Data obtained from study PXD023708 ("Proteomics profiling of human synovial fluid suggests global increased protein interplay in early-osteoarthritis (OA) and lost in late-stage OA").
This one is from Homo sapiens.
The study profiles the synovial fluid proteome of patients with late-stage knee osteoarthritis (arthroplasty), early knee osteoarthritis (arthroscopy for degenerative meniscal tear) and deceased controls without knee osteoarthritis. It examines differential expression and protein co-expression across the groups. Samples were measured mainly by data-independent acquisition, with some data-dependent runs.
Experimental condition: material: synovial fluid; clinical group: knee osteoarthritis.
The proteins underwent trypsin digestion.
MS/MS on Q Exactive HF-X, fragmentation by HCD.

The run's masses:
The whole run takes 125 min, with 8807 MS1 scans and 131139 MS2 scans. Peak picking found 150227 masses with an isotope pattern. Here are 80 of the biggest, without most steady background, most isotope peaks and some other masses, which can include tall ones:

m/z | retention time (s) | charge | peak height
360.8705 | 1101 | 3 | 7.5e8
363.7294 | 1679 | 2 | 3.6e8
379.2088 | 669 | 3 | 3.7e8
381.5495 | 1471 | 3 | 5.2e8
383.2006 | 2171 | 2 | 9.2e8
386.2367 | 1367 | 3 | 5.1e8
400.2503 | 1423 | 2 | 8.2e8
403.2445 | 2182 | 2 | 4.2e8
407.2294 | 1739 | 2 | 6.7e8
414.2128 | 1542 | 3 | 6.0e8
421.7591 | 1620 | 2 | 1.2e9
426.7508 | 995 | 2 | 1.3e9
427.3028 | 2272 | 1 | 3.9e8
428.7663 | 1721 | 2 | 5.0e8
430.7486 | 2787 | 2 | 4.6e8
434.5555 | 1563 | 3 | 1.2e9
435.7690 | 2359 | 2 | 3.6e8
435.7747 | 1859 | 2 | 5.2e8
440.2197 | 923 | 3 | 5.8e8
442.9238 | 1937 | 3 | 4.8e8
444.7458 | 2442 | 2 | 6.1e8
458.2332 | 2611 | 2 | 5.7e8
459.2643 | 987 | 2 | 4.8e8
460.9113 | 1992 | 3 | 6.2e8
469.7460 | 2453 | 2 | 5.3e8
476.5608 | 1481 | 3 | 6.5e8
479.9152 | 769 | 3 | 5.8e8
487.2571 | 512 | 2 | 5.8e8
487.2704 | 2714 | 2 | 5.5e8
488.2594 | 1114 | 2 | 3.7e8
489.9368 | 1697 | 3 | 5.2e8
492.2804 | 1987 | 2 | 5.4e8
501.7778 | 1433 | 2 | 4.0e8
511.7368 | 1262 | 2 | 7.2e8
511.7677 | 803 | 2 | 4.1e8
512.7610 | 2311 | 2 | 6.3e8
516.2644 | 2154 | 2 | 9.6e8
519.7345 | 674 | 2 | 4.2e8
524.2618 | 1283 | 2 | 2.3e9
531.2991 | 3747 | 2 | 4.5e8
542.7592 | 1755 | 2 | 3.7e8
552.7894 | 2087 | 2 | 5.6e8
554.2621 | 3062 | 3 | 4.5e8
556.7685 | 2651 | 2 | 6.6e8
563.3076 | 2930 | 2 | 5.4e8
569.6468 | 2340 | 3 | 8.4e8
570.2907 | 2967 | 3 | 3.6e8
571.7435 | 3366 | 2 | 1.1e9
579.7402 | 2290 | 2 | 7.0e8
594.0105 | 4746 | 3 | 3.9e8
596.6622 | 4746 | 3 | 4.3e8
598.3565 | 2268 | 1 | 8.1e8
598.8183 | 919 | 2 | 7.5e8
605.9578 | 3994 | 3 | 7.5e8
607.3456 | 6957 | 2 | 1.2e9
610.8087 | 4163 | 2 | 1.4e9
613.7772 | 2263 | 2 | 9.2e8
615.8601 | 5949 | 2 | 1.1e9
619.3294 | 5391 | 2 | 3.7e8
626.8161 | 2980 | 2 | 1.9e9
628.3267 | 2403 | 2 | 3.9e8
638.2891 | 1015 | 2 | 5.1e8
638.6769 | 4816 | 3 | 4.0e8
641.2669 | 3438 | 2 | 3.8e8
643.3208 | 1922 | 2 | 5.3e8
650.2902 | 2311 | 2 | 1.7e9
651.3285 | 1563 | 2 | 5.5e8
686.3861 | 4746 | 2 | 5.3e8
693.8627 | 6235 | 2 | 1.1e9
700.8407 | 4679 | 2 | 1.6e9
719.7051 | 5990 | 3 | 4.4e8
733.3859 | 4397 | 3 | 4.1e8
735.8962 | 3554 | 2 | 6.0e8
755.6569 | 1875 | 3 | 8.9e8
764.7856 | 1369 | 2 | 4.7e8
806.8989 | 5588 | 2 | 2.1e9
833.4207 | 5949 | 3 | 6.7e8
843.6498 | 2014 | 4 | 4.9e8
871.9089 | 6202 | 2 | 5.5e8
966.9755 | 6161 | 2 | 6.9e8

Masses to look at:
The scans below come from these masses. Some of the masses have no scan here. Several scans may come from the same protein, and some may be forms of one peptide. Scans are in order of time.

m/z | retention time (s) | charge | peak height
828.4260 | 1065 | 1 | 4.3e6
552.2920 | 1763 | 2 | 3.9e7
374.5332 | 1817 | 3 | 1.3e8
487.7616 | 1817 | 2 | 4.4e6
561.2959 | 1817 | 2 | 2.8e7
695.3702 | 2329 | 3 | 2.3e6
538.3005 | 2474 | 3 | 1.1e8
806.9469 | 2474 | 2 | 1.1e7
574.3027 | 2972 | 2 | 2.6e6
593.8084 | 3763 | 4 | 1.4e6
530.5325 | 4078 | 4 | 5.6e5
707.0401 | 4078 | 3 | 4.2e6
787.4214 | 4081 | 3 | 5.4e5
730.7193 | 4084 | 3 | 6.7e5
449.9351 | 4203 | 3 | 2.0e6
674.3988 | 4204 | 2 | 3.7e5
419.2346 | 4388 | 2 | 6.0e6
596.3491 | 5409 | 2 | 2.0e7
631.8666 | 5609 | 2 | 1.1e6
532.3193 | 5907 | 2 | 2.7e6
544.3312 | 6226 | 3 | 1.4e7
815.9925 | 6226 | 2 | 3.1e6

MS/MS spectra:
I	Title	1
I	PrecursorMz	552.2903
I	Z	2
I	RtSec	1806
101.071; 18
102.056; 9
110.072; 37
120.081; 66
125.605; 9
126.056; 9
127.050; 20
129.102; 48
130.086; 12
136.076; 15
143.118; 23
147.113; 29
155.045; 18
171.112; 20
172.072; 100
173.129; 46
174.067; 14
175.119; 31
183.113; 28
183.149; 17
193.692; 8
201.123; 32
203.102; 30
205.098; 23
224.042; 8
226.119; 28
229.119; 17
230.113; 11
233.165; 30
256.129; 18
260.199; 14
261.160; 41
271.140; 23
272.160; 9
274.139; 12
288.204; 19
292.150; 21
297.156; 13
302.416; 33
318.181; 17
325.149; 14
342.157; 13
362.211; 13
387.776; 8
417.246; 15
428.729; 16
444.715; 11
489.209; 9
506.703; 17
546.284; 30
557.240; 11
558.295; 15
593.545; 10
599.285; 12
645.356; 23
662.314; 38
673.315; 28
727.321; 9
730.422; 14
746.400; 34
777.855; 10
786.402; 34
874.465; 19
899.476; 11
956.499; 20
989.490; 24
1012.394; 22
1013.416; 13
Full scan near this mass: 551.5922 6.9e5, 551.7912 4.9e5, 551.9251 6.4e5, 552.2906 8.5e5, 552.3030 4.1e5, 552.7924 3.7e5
Identified fragments:
y1: 147.113
y5: 558.295
y6: 673.315
y7: 786.402
y8: 899.476
y9: 956.499
b2: 205.098
b3: 318.181
b5: 546.284
y1-H2O: 129.102
y1-NH3: 130.086
y5-NH3 2+: 271.140
imm E: 102.056
imm F: 120.081
Leading candidate: FGLLDED[Dehydrated]GKK, 0.55 / FGLLDE[Dehydrated]DGKK, 0.20 / FGLLD[Dehydrated]EDGKK, 0.10
Localization is not certain.

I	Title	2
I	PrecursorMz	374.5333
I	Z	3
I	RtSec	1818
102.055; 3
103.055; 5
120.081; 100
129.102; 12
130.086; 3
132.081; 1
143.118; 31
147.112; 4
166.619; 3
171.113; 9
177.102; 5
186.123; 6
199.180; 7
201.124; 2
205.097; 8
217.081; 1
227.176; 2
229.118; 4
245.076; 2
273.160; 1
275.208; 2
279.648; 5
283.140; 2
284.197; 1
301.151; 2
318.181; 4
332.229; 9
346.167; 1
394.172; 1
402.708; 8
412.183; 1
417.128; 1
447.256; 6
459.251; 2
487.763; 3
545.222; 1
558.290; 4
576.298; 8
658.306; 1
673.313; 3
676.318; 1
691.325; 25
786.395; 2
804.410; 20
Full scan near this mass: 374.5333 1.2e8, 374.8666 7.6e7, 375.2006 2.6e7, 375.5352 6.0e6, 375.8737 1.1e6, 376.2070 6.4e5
Identified fragments:
y1: 147.112
y2: 275.208
y3: 332.229
y3 2+: 166.619
y4: 447.256
y5: 576.298
y6: 691.325
y6 2+: 346.167
y7: 804.410
y7 2+: 402.708
y8 2+: 459.251
y9 2+: 487.763
b2: 205.097
b3: 318.181
y1-H2O: 129.102
y1-NH3: 130.086
y5-H2O: 558.290
y5-H2O 2+: 279.648
y6-H2O: 673.313
y7-H2O: 786.395
a2: 177.102
internal GL-CO: 143.118
internal GL: 171.113
internal GK: 186.123
internal LL-CO: 199.180
internal LD-CO: 201.124
internal DE-CO: 217.081
internal LL: 227.176
internal LD: 229.118
internal DE: 245.076
internal GLL: 284.197
internal DGK: 301.151
internal DEDG: 417.128
imm E: 102.055
imm F: 120.081
Leading candidate: FGLLDEDGKK, 0.99

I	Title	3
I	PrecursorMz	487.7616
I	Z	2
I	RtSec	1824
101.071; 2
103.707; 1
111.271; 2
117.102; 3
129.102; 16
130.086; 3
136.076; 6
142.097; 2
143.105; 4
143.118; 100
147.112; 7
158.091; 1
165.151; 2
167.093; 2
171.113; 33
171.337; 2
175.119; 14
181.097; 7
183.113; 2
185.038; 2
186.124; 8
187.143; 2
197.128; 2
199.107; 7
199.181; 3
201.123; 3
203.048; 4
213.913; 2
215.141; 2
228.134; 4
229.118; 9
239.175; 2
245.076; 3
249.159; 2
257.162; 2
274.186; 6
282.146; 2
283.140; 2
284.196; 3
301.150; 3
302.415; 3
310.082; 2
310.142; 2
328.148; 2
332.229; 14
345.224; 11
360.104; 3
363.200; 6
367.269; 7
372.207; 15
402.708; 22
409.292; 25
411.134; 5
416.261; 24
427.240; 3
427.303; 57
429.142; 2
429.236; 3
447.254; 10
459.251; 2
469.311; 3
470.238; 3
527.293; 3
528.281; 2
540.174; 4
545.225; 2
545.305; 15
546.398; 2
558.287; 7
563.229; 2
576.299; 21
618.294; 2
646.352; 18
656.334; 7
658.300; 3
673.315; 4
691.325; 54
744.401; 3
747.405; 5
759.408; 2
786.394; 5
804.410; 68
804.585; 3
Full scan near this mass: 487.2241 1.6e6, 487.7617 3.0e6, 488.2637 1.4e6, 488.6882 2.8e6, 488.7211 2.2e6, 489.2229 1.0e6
Compared with scan 2, the neutral mass is about 147.07 Da lighter. The two peak together, so the shorter may have broken off the longer in the ion source. The peaks in common include that scan's y1, y3, y4, y5, y6, y7, y7 2+ and y8 2+. Moved by the same mass: that scan's b3 to 171.113 (b2 here).
Identified fragments:
y1: 147.112
y3: 332.229
y4: 447.254
y5: 576.299
y6: 691.325
y7: 804.410
y7 2+: 402.708
y8 2+: 459.251
b2: 171.113
b3: 284.196
y1-H2O: 129.102
y1-NH3: 130.086
y5-H2O: 558.287
y6-H2O: 673.315
y7-H2O: 786.394
a2: 143.118
internal GK: 186.124
internal LD-CO: 201.123
internal LD: 229.118
internal DE: 245.076
internal DGK: 301.150
internal DED: 360.104
Leading candidate: GLLDEDGKK, 0.99

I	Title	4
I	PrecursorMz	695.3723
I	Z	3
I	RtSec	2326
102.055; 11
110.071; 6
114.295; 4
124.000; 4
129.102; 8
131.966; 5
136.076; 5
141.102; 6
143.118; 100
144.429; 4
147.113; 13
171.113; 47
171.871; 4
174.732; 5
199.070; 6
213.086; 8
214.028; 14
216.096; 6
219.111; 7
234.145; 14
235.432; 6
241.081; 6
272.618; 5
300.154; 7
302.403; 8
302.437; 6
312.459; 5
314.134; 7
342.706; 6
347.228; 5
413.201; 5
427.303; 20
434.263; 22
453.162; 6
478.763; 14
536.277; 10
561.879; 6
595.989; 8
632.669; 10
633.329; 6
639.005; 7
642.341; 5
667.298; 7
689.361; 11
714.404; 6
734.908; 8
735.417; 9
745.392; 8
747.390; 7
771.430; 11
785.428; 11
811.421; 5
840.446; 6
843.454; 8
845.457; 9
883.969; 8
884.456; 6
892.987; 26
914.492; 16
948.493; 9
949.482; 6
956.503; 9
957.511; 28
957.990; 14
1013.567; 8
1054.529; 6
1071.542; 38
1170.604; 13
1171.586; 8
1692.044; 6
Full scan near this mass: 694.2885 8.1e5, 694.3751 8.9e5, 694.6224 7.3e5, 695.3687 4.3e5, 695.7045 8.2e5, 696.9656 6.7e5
Identified fragments:
y1: 147.113
y2: 234.145
y3: 347.228
y4: 434.263
y6 2+: 342.706
y7: 771.430
y9: 956.503
y9 2+: 478.763
y13 2+: 734.908
y14 2+: 785.428
y16 2+: 892.987
y17 2+: 957.511
b2: 171.113
b3: 300.154
y1-H2O: 129.102
y15-H2O 2+: 840.446
y16-H2O 2+: 883.969
y16-NH3 2+: 884.456
y17-H2O 2+: 948.493
a2: 143.118
parent-H2O 3+: 689.361
internal SQ: 216.096
imm E: 102.055
imm H: 110.071
Leading candidate: GLESQTK[Carboxymethyl]LVNGQSHISLSK, 0.60

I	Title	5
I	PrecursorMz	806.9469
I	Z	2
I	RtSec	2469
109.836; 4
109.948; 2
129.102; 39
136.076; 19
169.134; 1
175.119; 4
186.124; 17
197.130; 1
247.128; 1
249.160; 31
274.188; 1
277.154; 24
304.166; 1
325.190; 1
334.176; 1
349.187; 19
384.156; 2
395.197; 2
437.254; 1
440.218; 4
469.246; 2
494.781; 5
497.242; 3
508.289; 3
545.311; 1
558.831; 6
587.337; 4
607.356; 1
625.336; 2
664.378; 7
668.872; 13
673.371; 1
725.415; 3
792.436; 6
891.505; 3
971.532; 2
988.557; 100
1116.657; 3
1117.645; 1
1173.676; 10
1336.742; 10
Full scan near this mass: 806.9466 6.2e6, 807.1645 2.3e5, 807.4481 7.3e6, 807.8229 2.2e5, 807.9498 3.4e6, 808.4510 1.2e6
Identified fragments:
y1: 175.119
y2: 274.188
y3: 437.254
y4: 508.289
y5: 607.356
y6: 664.378
y7: 792.436
y8: 891.505
y9: 988.557
y9 2+: 494.781
y10: 1116.657
y10 2+: 558.831
y11: 1173.676
y11 2+: 587.337
y12: 1336.742
y12 2+: 668.872
y13 2+: 725.415
b2: 277.154
b3: 440.218
b4: 497.242
b5: 625.336
y9-NH3: 971.532
a2: 249.160
a4: 469.246
internal PV-CO: 169.134
internal GK: 186.124
internal PV: 197.130
internal PVQ: 325.190
internal IYG: 334.176
internal YGK: 349.187
imm Y: 136.076
Leading candidate: YIYGKPVQGVAYVR, 0.99

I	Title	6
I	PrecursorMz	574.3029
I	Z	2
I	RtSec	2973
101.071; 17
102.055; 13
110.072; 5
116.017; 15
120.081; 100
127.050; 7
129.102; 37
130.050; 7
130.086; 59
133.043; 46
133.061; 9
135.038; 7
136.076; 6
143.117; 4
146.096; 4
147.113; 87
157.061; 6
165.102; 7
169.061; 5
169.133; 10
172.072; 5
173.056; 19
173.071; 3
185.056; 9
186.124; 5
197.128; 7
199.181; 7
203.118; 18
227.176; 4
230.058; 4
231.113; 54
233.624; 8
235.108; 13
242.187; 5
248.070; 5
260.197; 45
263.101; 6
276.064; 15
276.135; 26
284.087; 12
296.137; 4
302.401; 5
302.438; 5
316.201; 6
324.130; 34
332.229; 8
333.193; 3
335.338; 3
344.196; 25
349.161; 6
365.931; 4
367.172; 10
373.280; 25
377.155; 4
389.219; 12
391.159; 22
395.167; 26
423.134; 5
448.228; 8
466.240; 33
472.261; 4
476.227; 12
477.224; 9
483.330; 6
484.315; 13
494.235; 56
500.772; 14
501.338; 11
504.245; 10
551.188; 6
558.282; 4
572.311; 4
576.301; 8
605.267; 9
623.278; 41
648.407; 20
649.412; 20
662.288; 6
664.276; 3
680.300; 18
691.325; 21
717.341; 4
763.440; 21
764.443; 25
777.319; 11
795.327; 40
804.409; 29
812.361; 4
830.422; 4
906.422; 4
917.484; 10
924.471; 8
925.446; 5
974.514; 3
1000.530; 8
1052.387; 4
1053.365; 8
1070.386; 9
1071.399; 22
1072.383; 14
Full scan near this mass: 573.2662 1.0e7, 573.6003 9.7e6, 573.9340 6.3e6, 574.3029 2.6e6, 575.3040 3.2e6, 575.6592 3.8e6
Identified fragments:
y1: 147.113
y3: 332.229
y5: 576.301
y6: 691.325
y7: 804.409
y8: 917.484
y9: 974.514
b2: 231.113
b3: 344.196
b5: 572.311
y1-H2O: 129.102
y1-NH3: 130.086
y5-H2O: 558.282
a1: 146.096
a2: 203.118
a3: 316.201
imm E: 102.055
imm F: 120.081
Leading candidate: [Delta:H(2)C(2)]-FGLLDEDGKK, 0.30

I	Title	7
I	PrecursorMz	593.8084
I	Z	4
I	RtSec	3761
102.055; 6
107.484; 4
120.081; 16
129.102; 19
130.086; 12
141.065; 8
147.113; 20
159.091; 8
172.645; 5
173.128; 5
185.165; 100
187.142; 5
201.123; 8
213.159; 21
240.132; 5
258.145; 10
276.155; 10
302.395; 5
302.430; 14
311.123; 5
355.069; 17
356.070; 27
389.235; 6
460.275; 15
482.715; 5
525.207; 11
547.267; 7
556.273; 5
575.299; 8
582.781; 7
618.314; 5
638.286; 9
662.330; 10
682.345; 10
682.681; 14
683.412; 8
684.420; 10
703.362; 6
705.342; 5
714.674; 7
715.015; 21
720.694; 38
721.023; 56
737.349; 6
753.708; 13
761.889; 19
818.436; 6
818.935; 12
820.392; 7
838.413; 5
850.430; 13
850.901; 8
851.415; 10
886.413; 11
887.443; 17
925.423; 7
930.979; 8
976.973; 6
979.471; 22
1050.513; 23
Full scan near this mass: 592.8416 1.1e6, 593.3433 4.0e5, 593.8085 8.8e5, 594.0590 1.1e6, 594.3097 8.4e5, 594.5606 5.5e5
Identified fragments:
y1: 147.113
y2: 276.155
y3: 389.235
y4: 460.275
y5: 575.299
y6: 703.362
y7: 850.430
y8: 979.471
y9: 1050.513
y11 2+: 662.330
y14 2+: 818.935
y15 2+: 887.443
y16 2+: 930.979
y18 3+: 682.681
y19 3+: 720.694
y20 3+: 753.708
b2: 213.159
b14 2+: 761.889
y1-H2O: 129.102
y1-NH3: 130.086
y2-H2O: 258.145
a2: 185.165
internal IS-CO: 173.128
internal IS: 201.123
imm E: 102.055
imm F: 120.081
y19 3+ isotope: 721.023
Leading candidate: LVNGQSHISLSK[Carboxymethyl]AEFQDALEK, 0.70

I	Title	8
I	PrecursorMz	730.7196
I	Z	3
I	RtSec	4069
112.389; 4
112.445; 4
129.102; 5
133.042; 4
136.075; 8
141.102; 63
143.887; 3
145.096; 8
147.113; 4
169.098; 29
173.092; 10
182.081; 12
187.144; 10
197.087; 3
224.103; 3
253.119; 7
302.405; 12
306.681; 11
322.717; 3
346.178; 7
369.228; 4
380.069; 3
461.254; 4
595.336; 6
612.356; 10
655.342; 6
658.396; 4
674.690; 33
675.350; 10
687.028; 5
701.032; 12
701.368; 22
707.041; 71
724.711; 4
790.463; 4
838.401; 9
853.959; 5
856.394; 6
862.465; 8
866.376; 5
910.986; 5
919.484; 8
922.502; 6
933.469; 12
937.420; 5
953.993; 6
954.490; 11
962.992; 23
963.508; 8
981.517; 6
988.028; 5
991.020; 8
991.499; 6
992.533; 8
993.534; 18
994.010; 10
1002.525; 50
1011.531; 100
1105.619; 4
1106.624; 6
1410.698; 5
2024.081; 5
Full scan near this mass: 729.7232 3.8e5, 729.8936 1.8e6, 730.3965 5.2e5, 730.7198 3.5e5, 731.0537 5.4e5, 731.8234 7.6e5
Identified fragments:
y3: 369.228
y5: 612.356
y5 2+: 306.681
y11 2+: 655.342
y15 2+: 862.465
y17 2+: 919.484
y18 2+: 962.992
y19 2+: 1011.531
y19 3+: 674.690
y20 3+: 707.041
b2: 169.098
y5-NH3: 595.336
y8-NH3: 963.508
y15-NH3 2+: 853.959
y17-NH3 2+: 910.986
y18-H2O 2+: 953.993
y18-NH3 2+: 954.490
y19-H2O 2+: 1002.525
b14-NH3 2+: 675.350
a2: 141.102
parent-H2O 3+: 724.711
Leading candidate: APPSGGPGFLSIERPDSRPPR, 0.90

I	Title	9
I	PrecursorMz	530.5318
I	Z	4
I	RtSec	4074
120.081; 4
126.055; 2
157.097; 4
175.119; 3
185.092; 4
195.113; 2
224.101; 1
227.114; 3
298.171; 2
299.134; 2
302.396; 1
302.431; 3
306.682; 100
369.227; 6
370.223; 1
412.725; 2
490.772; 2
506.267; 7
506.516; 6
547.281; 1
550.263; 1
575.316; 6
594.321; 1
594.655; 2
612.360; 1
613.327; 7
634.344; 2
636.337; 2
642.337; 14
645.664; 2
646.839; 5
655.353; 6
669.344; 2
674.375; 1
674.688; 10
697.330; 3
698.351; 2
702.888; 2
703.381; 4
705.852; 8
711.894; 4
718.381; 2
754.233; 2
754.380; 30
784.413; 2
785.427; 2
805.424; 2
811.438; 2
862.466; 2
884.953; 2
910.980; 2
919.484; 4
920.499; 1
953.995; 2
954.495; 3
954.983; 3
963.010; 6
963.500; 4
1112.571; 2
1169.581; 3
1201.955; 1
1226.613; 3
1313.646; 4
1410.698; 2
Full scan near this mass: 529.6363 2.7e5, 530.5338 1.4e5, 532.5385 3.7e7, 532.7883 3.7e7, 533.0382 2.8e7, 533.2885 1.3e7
Against scan 8, the neutral mass is about 71.04 Da lighter. Shared peaks include scan 8's y3, y5, y5 2+, y11 2+, y15 2+, y17 2+, y18 2+ and y19 3+.
Identified fragments:
y1: 175.119
y3: 369.227
y5: 612.360
y5 2+: 306.682
y7 2+: 412.725
y8 2+: 490.772
y11 2+: 655.353
y12 2+: 711.894
y13 2+: 785.427
y15 2+: 862.466
y15 3+: 575.316
y16 3+: 594.321
y17 2+: 919.484
y17 3+: 613.327
y18 2+: 963.010
y18 3+: 642.337
y19 3+: 674.688
y19 4+: 506.267
b2: 195.113
b7: 550.263
b8: 697.330
b15 2+: 754.380
y5-NH3 2+: 298.171
y11-NH3 2+: 646.839
y12-H2O 2+: 702.888
y12-NH3 2+: 703.381
y14-NH3 2+: 805.424
y17-NH3 2+: 910.980
y18-H2O 2+: 953.995
y18-NH3 2+: 954.495
internal PS-CO: 157.097
internal PS: 185.092
internal PSGG: 299.134
imm F: 120.081
y19 4+ isotope: 506.516
y16 3+ isotope: 594.655
Leading candidate: PPSGGPGFLSIERPDSRPPR, 0.99

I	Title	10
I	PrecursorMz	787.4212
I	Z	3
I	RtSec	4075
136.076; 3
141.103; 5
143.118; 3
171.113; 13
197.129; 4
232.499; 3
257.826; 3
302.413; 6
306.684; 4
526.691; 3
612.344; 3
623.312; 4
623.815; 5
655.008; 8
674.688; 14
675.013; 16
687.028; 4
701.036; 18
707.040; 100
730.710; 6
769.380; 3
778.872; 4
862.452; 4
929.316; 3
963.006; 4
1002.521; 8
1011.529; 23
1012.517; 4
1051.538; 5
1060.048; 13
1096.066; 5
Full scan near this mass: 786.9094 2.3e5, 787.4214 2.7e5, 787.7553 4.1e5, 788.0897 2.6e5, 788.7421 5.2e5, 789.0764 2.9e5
Relative to scan 8, this peptide measures about 170.10 Da heavier. Recurring here: scan 8's y5 2+, y15 2+, y18 2+, y19 2+ and y20 3+.
Identified fragments:
y5 2+: 306.684
y15 2+: 862.452
y18 2+: 963.006
y19 2+: 1011.529
y20 2+: 1060.048
y20 3+: 707.040
b2: 171.113
b12: 1051.538
y19-H2O 2+: 1002.521
a2: 143.118
Leading candidate: VAAPPSGGPGFLSIERPDSRPPR, 0.90

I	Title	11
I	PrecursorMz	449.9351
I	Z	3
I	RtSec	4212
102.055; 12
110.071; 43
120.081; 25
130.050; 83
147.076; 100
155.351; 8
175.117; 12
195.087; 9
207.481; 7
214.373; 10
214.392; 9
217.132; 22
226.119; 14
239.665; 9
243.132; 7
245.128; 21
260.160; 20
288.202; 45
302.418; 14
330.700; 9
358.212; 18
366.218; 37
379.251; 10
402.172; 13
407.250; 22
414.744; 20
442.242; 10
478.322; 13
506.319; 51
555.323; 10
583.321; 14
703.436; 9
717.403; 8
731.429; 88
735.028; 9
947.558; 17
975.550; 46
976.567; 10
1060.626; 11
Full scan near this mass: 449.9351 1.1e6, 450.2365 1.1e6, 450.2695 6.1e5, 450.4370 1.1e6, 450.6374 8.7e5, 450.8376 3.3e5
Identified fragments:
y1: 147.076
y2: 260.160
b3: 407.250
b4: 506.319
b6 2+: 330.700
b7: 731.429
b7 2+: 366.218
b8 2+: 414.744
b9: 975.550
y1-NH3: 130.050
y2-NH3: 243.132
a3: 379.251
a4: 478.322
a7: 703.436
a9: 947.558
internal PF-CO: 217.132
internal PGA: 226.119
internal PF: 245.128
internal PFL: 358.212
internal PGAPFL: 583.321
imm H: 110.071
imm F: 120.081
Leading candidate: RHLVPGAPFLLQ, 0.99

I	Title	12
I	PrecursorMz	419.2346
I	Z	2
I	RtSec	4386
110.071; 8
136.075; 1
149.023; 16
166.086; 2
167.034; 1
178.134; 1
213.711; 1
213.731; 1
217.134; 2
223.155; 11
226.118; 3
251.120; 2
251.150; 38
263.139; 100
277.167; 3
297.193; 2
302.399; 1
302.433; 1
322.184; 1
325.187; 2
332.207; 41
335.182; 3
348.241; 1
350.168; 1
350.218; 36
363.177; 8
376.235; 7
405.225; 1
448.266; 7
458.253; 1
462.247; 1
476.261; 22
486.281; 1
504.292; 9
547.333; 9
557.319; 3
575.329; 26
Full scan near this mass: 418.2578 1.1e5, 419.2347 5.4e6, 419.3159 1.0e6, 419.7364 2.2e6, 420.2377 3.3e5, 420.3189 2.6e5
Identified fragments:
y1: 166.086
y2: 263.139
b2: 251.150
b3: 350.218
b5: 504.292
b6: 575.329
b3-H2O: 332.207
b5-H2O: 486.281
b6-H2O: 557.319
a2: 223.155
a6: 547.333
internal PGA: 226.118
internal VPGA: 325.187
imm H: 110.071
Leading candidate: HLVPGAPF, 0.98

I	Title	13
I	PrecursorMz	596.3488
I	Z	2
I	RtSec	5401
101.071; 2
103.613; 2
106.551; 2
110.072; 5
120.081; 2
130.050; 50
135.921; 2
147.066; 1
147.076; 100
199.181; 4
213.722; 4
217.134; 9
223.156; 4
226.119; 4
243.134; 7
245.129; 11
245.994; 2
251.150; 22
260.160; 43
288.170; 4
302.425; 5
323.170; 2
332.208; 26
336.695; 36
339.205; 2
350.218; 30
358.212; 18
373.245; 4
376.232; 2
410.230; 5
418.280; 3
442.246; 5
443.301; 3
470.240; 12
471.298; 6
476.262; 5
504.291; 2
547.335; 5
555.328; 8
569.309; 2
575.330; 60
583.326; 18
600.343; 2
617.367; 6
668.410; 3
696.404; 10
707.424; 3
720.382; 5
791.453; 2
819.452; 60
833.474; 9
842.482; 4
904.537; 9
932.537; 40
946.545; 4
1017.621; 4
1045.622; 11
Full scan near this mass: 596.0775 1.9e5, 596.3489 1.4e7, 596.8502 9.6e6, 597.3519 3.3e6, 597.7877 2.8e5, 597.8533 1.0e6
Compared with scan 11, the neutral mass is about 156.10 Da lighter. Recurring here: scan 11's y1 and y2. Moved by the same mass, divided by the ion's charge: scan 11's b3 to 251.150 (b2 here), b4 to 350.218 (b3 here), b7 to 575.330 (b6 here), b7 2+ to 288.170 (b6 2+ here), b8 2+ to 336.695 (b7 2+ here).
Identified fragments:
y1: 147.076
y2: 260.160
y3: 373.245
y5: 617.367
y8: 842.482
b2: 251.150
b3: 350.218
b5: 504.291
b6: 575.330
b6 2+: 288.170
b7 2+: 336.695
b8: 819.452
b8 2+: 410.230
b9: 932.537
b10: 1045.622
y1-NH3: 130.050
y2-NH3: 243.134
y5-NH3: 600.343
b3-H2O: 332.208
a2: 223.156
a6: 547.335
a8: 791.453
a9: 904.537
a10: 1017.621
internal PF-CO: 217.134
internal PGA: 226.119
internal PF: 245.129
internal PGAP: 323.170
internal PFL: 358.212
internal PGAPF: 470.240
internal PFLL: 471.298
internal PGAPFL: 583.326
imm Q: 101.071
imm H: 110.072
imm F: 120.081
Leading candidate: HLVPGAPFLLQ, 0.99

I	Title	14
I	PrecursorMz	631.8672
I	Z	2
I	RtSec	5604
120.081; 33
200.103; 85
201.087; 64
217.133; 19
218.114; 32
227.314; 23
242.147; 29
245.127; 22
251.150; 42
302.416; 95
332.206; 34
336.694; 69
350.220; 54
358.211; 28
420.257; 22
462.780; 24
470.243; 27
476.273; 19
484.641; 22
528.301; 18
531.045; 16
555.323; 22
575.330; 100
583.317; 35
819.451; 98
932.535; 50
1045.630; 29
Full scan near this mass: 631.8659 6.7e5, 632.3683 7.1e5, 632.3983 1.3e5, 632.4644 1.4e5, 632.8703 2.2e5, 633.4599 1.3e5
Against scan 13, this peptide measures about 71.04 Da heavier. Recurring here: that scan's b2, b3, b6, b7 2+, b8 and b9. Moved by the same mass: scan 13's y1 to 218.114 (y2 here).
Identified fragments:
y2: 218.114
b2: 251.150
b3: 350.220
b6: 575.330
b7 2+: 336.694
b8: 819.451
b9: 932.535
y2-H2O: 200.103
y2-NH3: 201.087
b3-H2O: 332.206
internal PF-CO: 217.133
internal PF: 245.127
internal PFL: 358.211
internal PGAPF: 470.243
imm F: 120.081
Leading candidate: HLVPGAPFLLQA, 0.99

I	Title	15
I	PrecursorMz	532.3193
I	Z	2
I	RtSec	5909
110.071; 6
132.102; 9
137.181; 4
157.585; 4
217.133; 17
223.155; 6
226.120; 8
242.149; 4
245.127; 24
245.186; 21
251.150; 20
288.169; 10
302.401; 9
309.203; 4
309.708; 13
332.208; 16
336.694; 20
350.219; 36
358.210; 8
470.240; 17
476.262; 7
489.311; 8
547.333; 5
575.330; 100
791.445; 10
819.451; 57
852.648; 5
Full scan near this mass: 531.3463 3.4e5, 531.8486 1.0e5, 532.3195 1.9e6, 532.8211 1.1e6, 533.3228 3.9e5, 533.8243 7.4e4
Compared with scan 13, this peptide measures about 128.06 Da lighter. Shared peaks include scan 13's b2, b3, b6, b6 2+, b7 2+ and b8. Moved by the same mass: that scan's y2 to 132.102 (y1 here), y3 to 245.186 (y2 here), y5 to 489.311 (y4 here).
Identified fragments:
y1: 132.102
y2: 245.186
y4: 489.311
b2: 251.150
b3: 350.219
b6: 575.330
b6 2+: 288.169
b7 2+: 336.694
b8: 819.451
b3-H2O: 332.208
a2: 223.155
a6: 547.333
internal PF-CO: 217.133
internal PGA: 226.120
internal PF: 245.127
internal PFL: 358.210
internal PGAPF: 470.240
imm H: 110.071
Leading candidate: HLVPGAPFLL, 0.99

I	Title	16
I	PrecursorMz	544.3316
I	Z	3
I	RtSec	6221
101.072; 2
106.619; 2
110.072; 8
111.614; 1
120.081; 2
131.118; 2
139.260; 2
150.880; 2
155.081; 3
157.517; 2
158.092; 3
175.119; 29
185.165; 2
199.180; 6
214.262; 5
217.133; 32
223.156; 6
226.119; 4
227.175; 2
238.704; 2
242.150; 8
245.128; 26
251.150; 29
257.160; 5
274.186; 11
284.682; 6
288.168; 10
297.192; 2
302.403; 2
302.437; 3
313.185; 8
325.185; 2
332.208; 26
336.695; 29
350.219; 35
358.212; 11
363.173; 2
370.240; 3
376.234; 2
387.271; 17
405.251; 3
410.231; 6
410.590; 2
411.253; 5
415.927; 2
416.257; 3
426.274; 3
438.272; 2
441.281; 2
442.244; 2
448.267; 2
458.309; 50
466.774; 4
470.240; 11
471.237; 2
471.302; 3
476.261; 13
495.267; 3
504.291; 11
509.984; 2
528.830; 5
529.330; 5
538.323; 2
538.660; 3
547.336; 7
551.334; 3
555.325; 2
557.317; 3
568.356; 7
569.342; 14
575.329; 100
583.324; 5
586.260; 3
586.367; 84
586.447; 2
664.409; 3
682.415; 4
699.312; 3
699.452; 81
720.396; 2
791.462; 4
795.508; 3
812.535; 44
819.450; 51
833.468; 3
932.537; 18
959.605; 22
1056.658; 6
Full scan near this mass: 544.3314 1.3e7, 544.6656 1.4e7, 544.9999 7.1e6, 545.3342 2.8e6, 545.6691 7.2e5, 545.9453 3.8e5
Against scan 14, this peptide measures about 368.25 Da heavier. Recurring here: scan 14's b2, b3, b6, b7 2+, b8 and b9. Moved by the same mass: scan 14's y2 to 586.367 (y5 here).
Identified fragments:
y1: 175.119
y2: 274.186
y3: 387.271
y4: 458.309
y5: 586.367
y6: 699.452
y7: 812.535
y8: 959.605
y9: 1056.658
y9 2+: 528.830
b2: 251.150
b3: 350.219
b5: 504.291
b6: 575.329
b6 2+: 288.168
b7 2+: 336.695
b8: 819.450
b8 2+: 410.231
b9: 932.537
b9 2+: 466.774
y1-NH3: 158.092
y2-NH3: 257.160
y3-NH3: 370.240
y4-NH3: 441.281
y5-NH3: 569.342
y7-NH3: 795.508
b3-H2O: 332.208
b6-H2O: 557.317
a2: 223.156
a6: 547.336
a8: 791.462
parent-H2O 3+: 538.323
parent-NH3 3+: 538.660
internal PG: 155.081
internal LL-CO: 199.180
internal PF-CO: 217.133
internal PGA: 226.119
internal LL: 227.175
internal LQ: 242.150
internal PF: 245.128
internal LQA: 313.185
internal VPGA: 325.185
internal PFL: 358.212
internal LLQA: 426.274
internal PGAPF: 470.240
internal PGAPFL: 583.324
imm Q: 101.072
imm H: 110.072
imm F: 120.081
y9 2+ isotope: 529.330
Leading candidate: HLVPGAPFLLQALVR, 0.99

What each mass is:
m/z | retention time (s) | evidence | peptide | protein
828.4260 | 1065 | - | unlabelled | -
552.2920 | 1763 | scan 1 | FGLLDED[Dehydrated]GKK (site uncertain) | C4B (or a close relative)
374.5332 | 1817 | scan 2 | FGLLDEDGKK | C4B (or a close relative)
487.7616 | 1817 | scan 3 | GLLDEDGKK | C4B (or a close relative)
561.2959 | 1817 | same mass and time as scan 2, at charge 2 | FGLLDEDGKK | C4B (or a close relative)
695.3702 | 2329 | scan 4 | GLESQTK[Carboxymethyl]LVNGQSHISLSK (uncertain) | C4B (or a close relative), if the peptide is right
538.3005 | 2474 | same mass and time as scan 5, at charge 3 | YIYGKPVQGVAYVR | C4B (or a close relative)
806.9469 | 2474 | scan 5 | YIYGKPVQGVAYVR | C4B (or a close relative)
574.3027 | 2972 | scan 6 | [Delta:H(2)C(2)]-FGLLDEDGKK (only a guess) | C4B (or a close relative), if the peptide is right
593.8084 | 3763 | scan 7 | LVNGQSHISLSK[Carboxymethyl]AEFQDALEK (uncertain) | C4B (or a close relative), if the peptide is right
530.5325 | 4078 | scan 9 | PPSGGPGFLSIERPDSRPPR | C4B (or a close relative)
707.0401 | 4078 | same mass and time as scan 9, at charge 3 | PPSGGPGFLSIERPDSRPPR | C4B (or a close relative)
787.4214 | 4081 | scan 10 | VAAPPSGGPGFLSIERPDSRPPR | C4B (or a close relative)
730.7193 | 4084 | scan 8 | APPSGGPGFLSIERPDSRPPR | C4B (or a close relative)
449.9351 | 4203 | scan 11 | RHLVPGAPFLLQ | C4B (or a close relative)
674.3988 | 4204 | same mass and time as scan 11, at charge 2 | RHLVPGAPFLLQ | C4B (or a close relative)
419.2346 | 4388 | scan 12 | HLVPGAPF | C4B (or a close relative)
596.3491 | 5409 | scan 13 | HLVPGAPFLLQ | C4B (or a close relative)
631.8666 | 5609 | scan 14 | HLVPGAPFLLQA | C4B (or a close relative)
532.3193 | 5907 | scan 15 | HLVPGAPFLL | C4B (or a close relative)
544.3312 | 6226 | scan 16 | HLVPGAPFLLQALVR | C4B (or a close relative)
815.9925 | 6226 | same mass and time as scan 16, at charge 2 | HLVPGAPFLLQALVR | C4B (or a close relative)

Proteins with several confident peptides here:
- Scans 1, 2, 3, 5, 8, 9, 10, 11, 12, 13, 14, 15 and 16: 12 peptides of Complement C4-B (C4B, P0C0L5). These scans cover residues 270-293, 376-391 and 462-484 of its 1744 residues. Each could also come from a close relative. Scans 4, 6 and 7 may belong here too.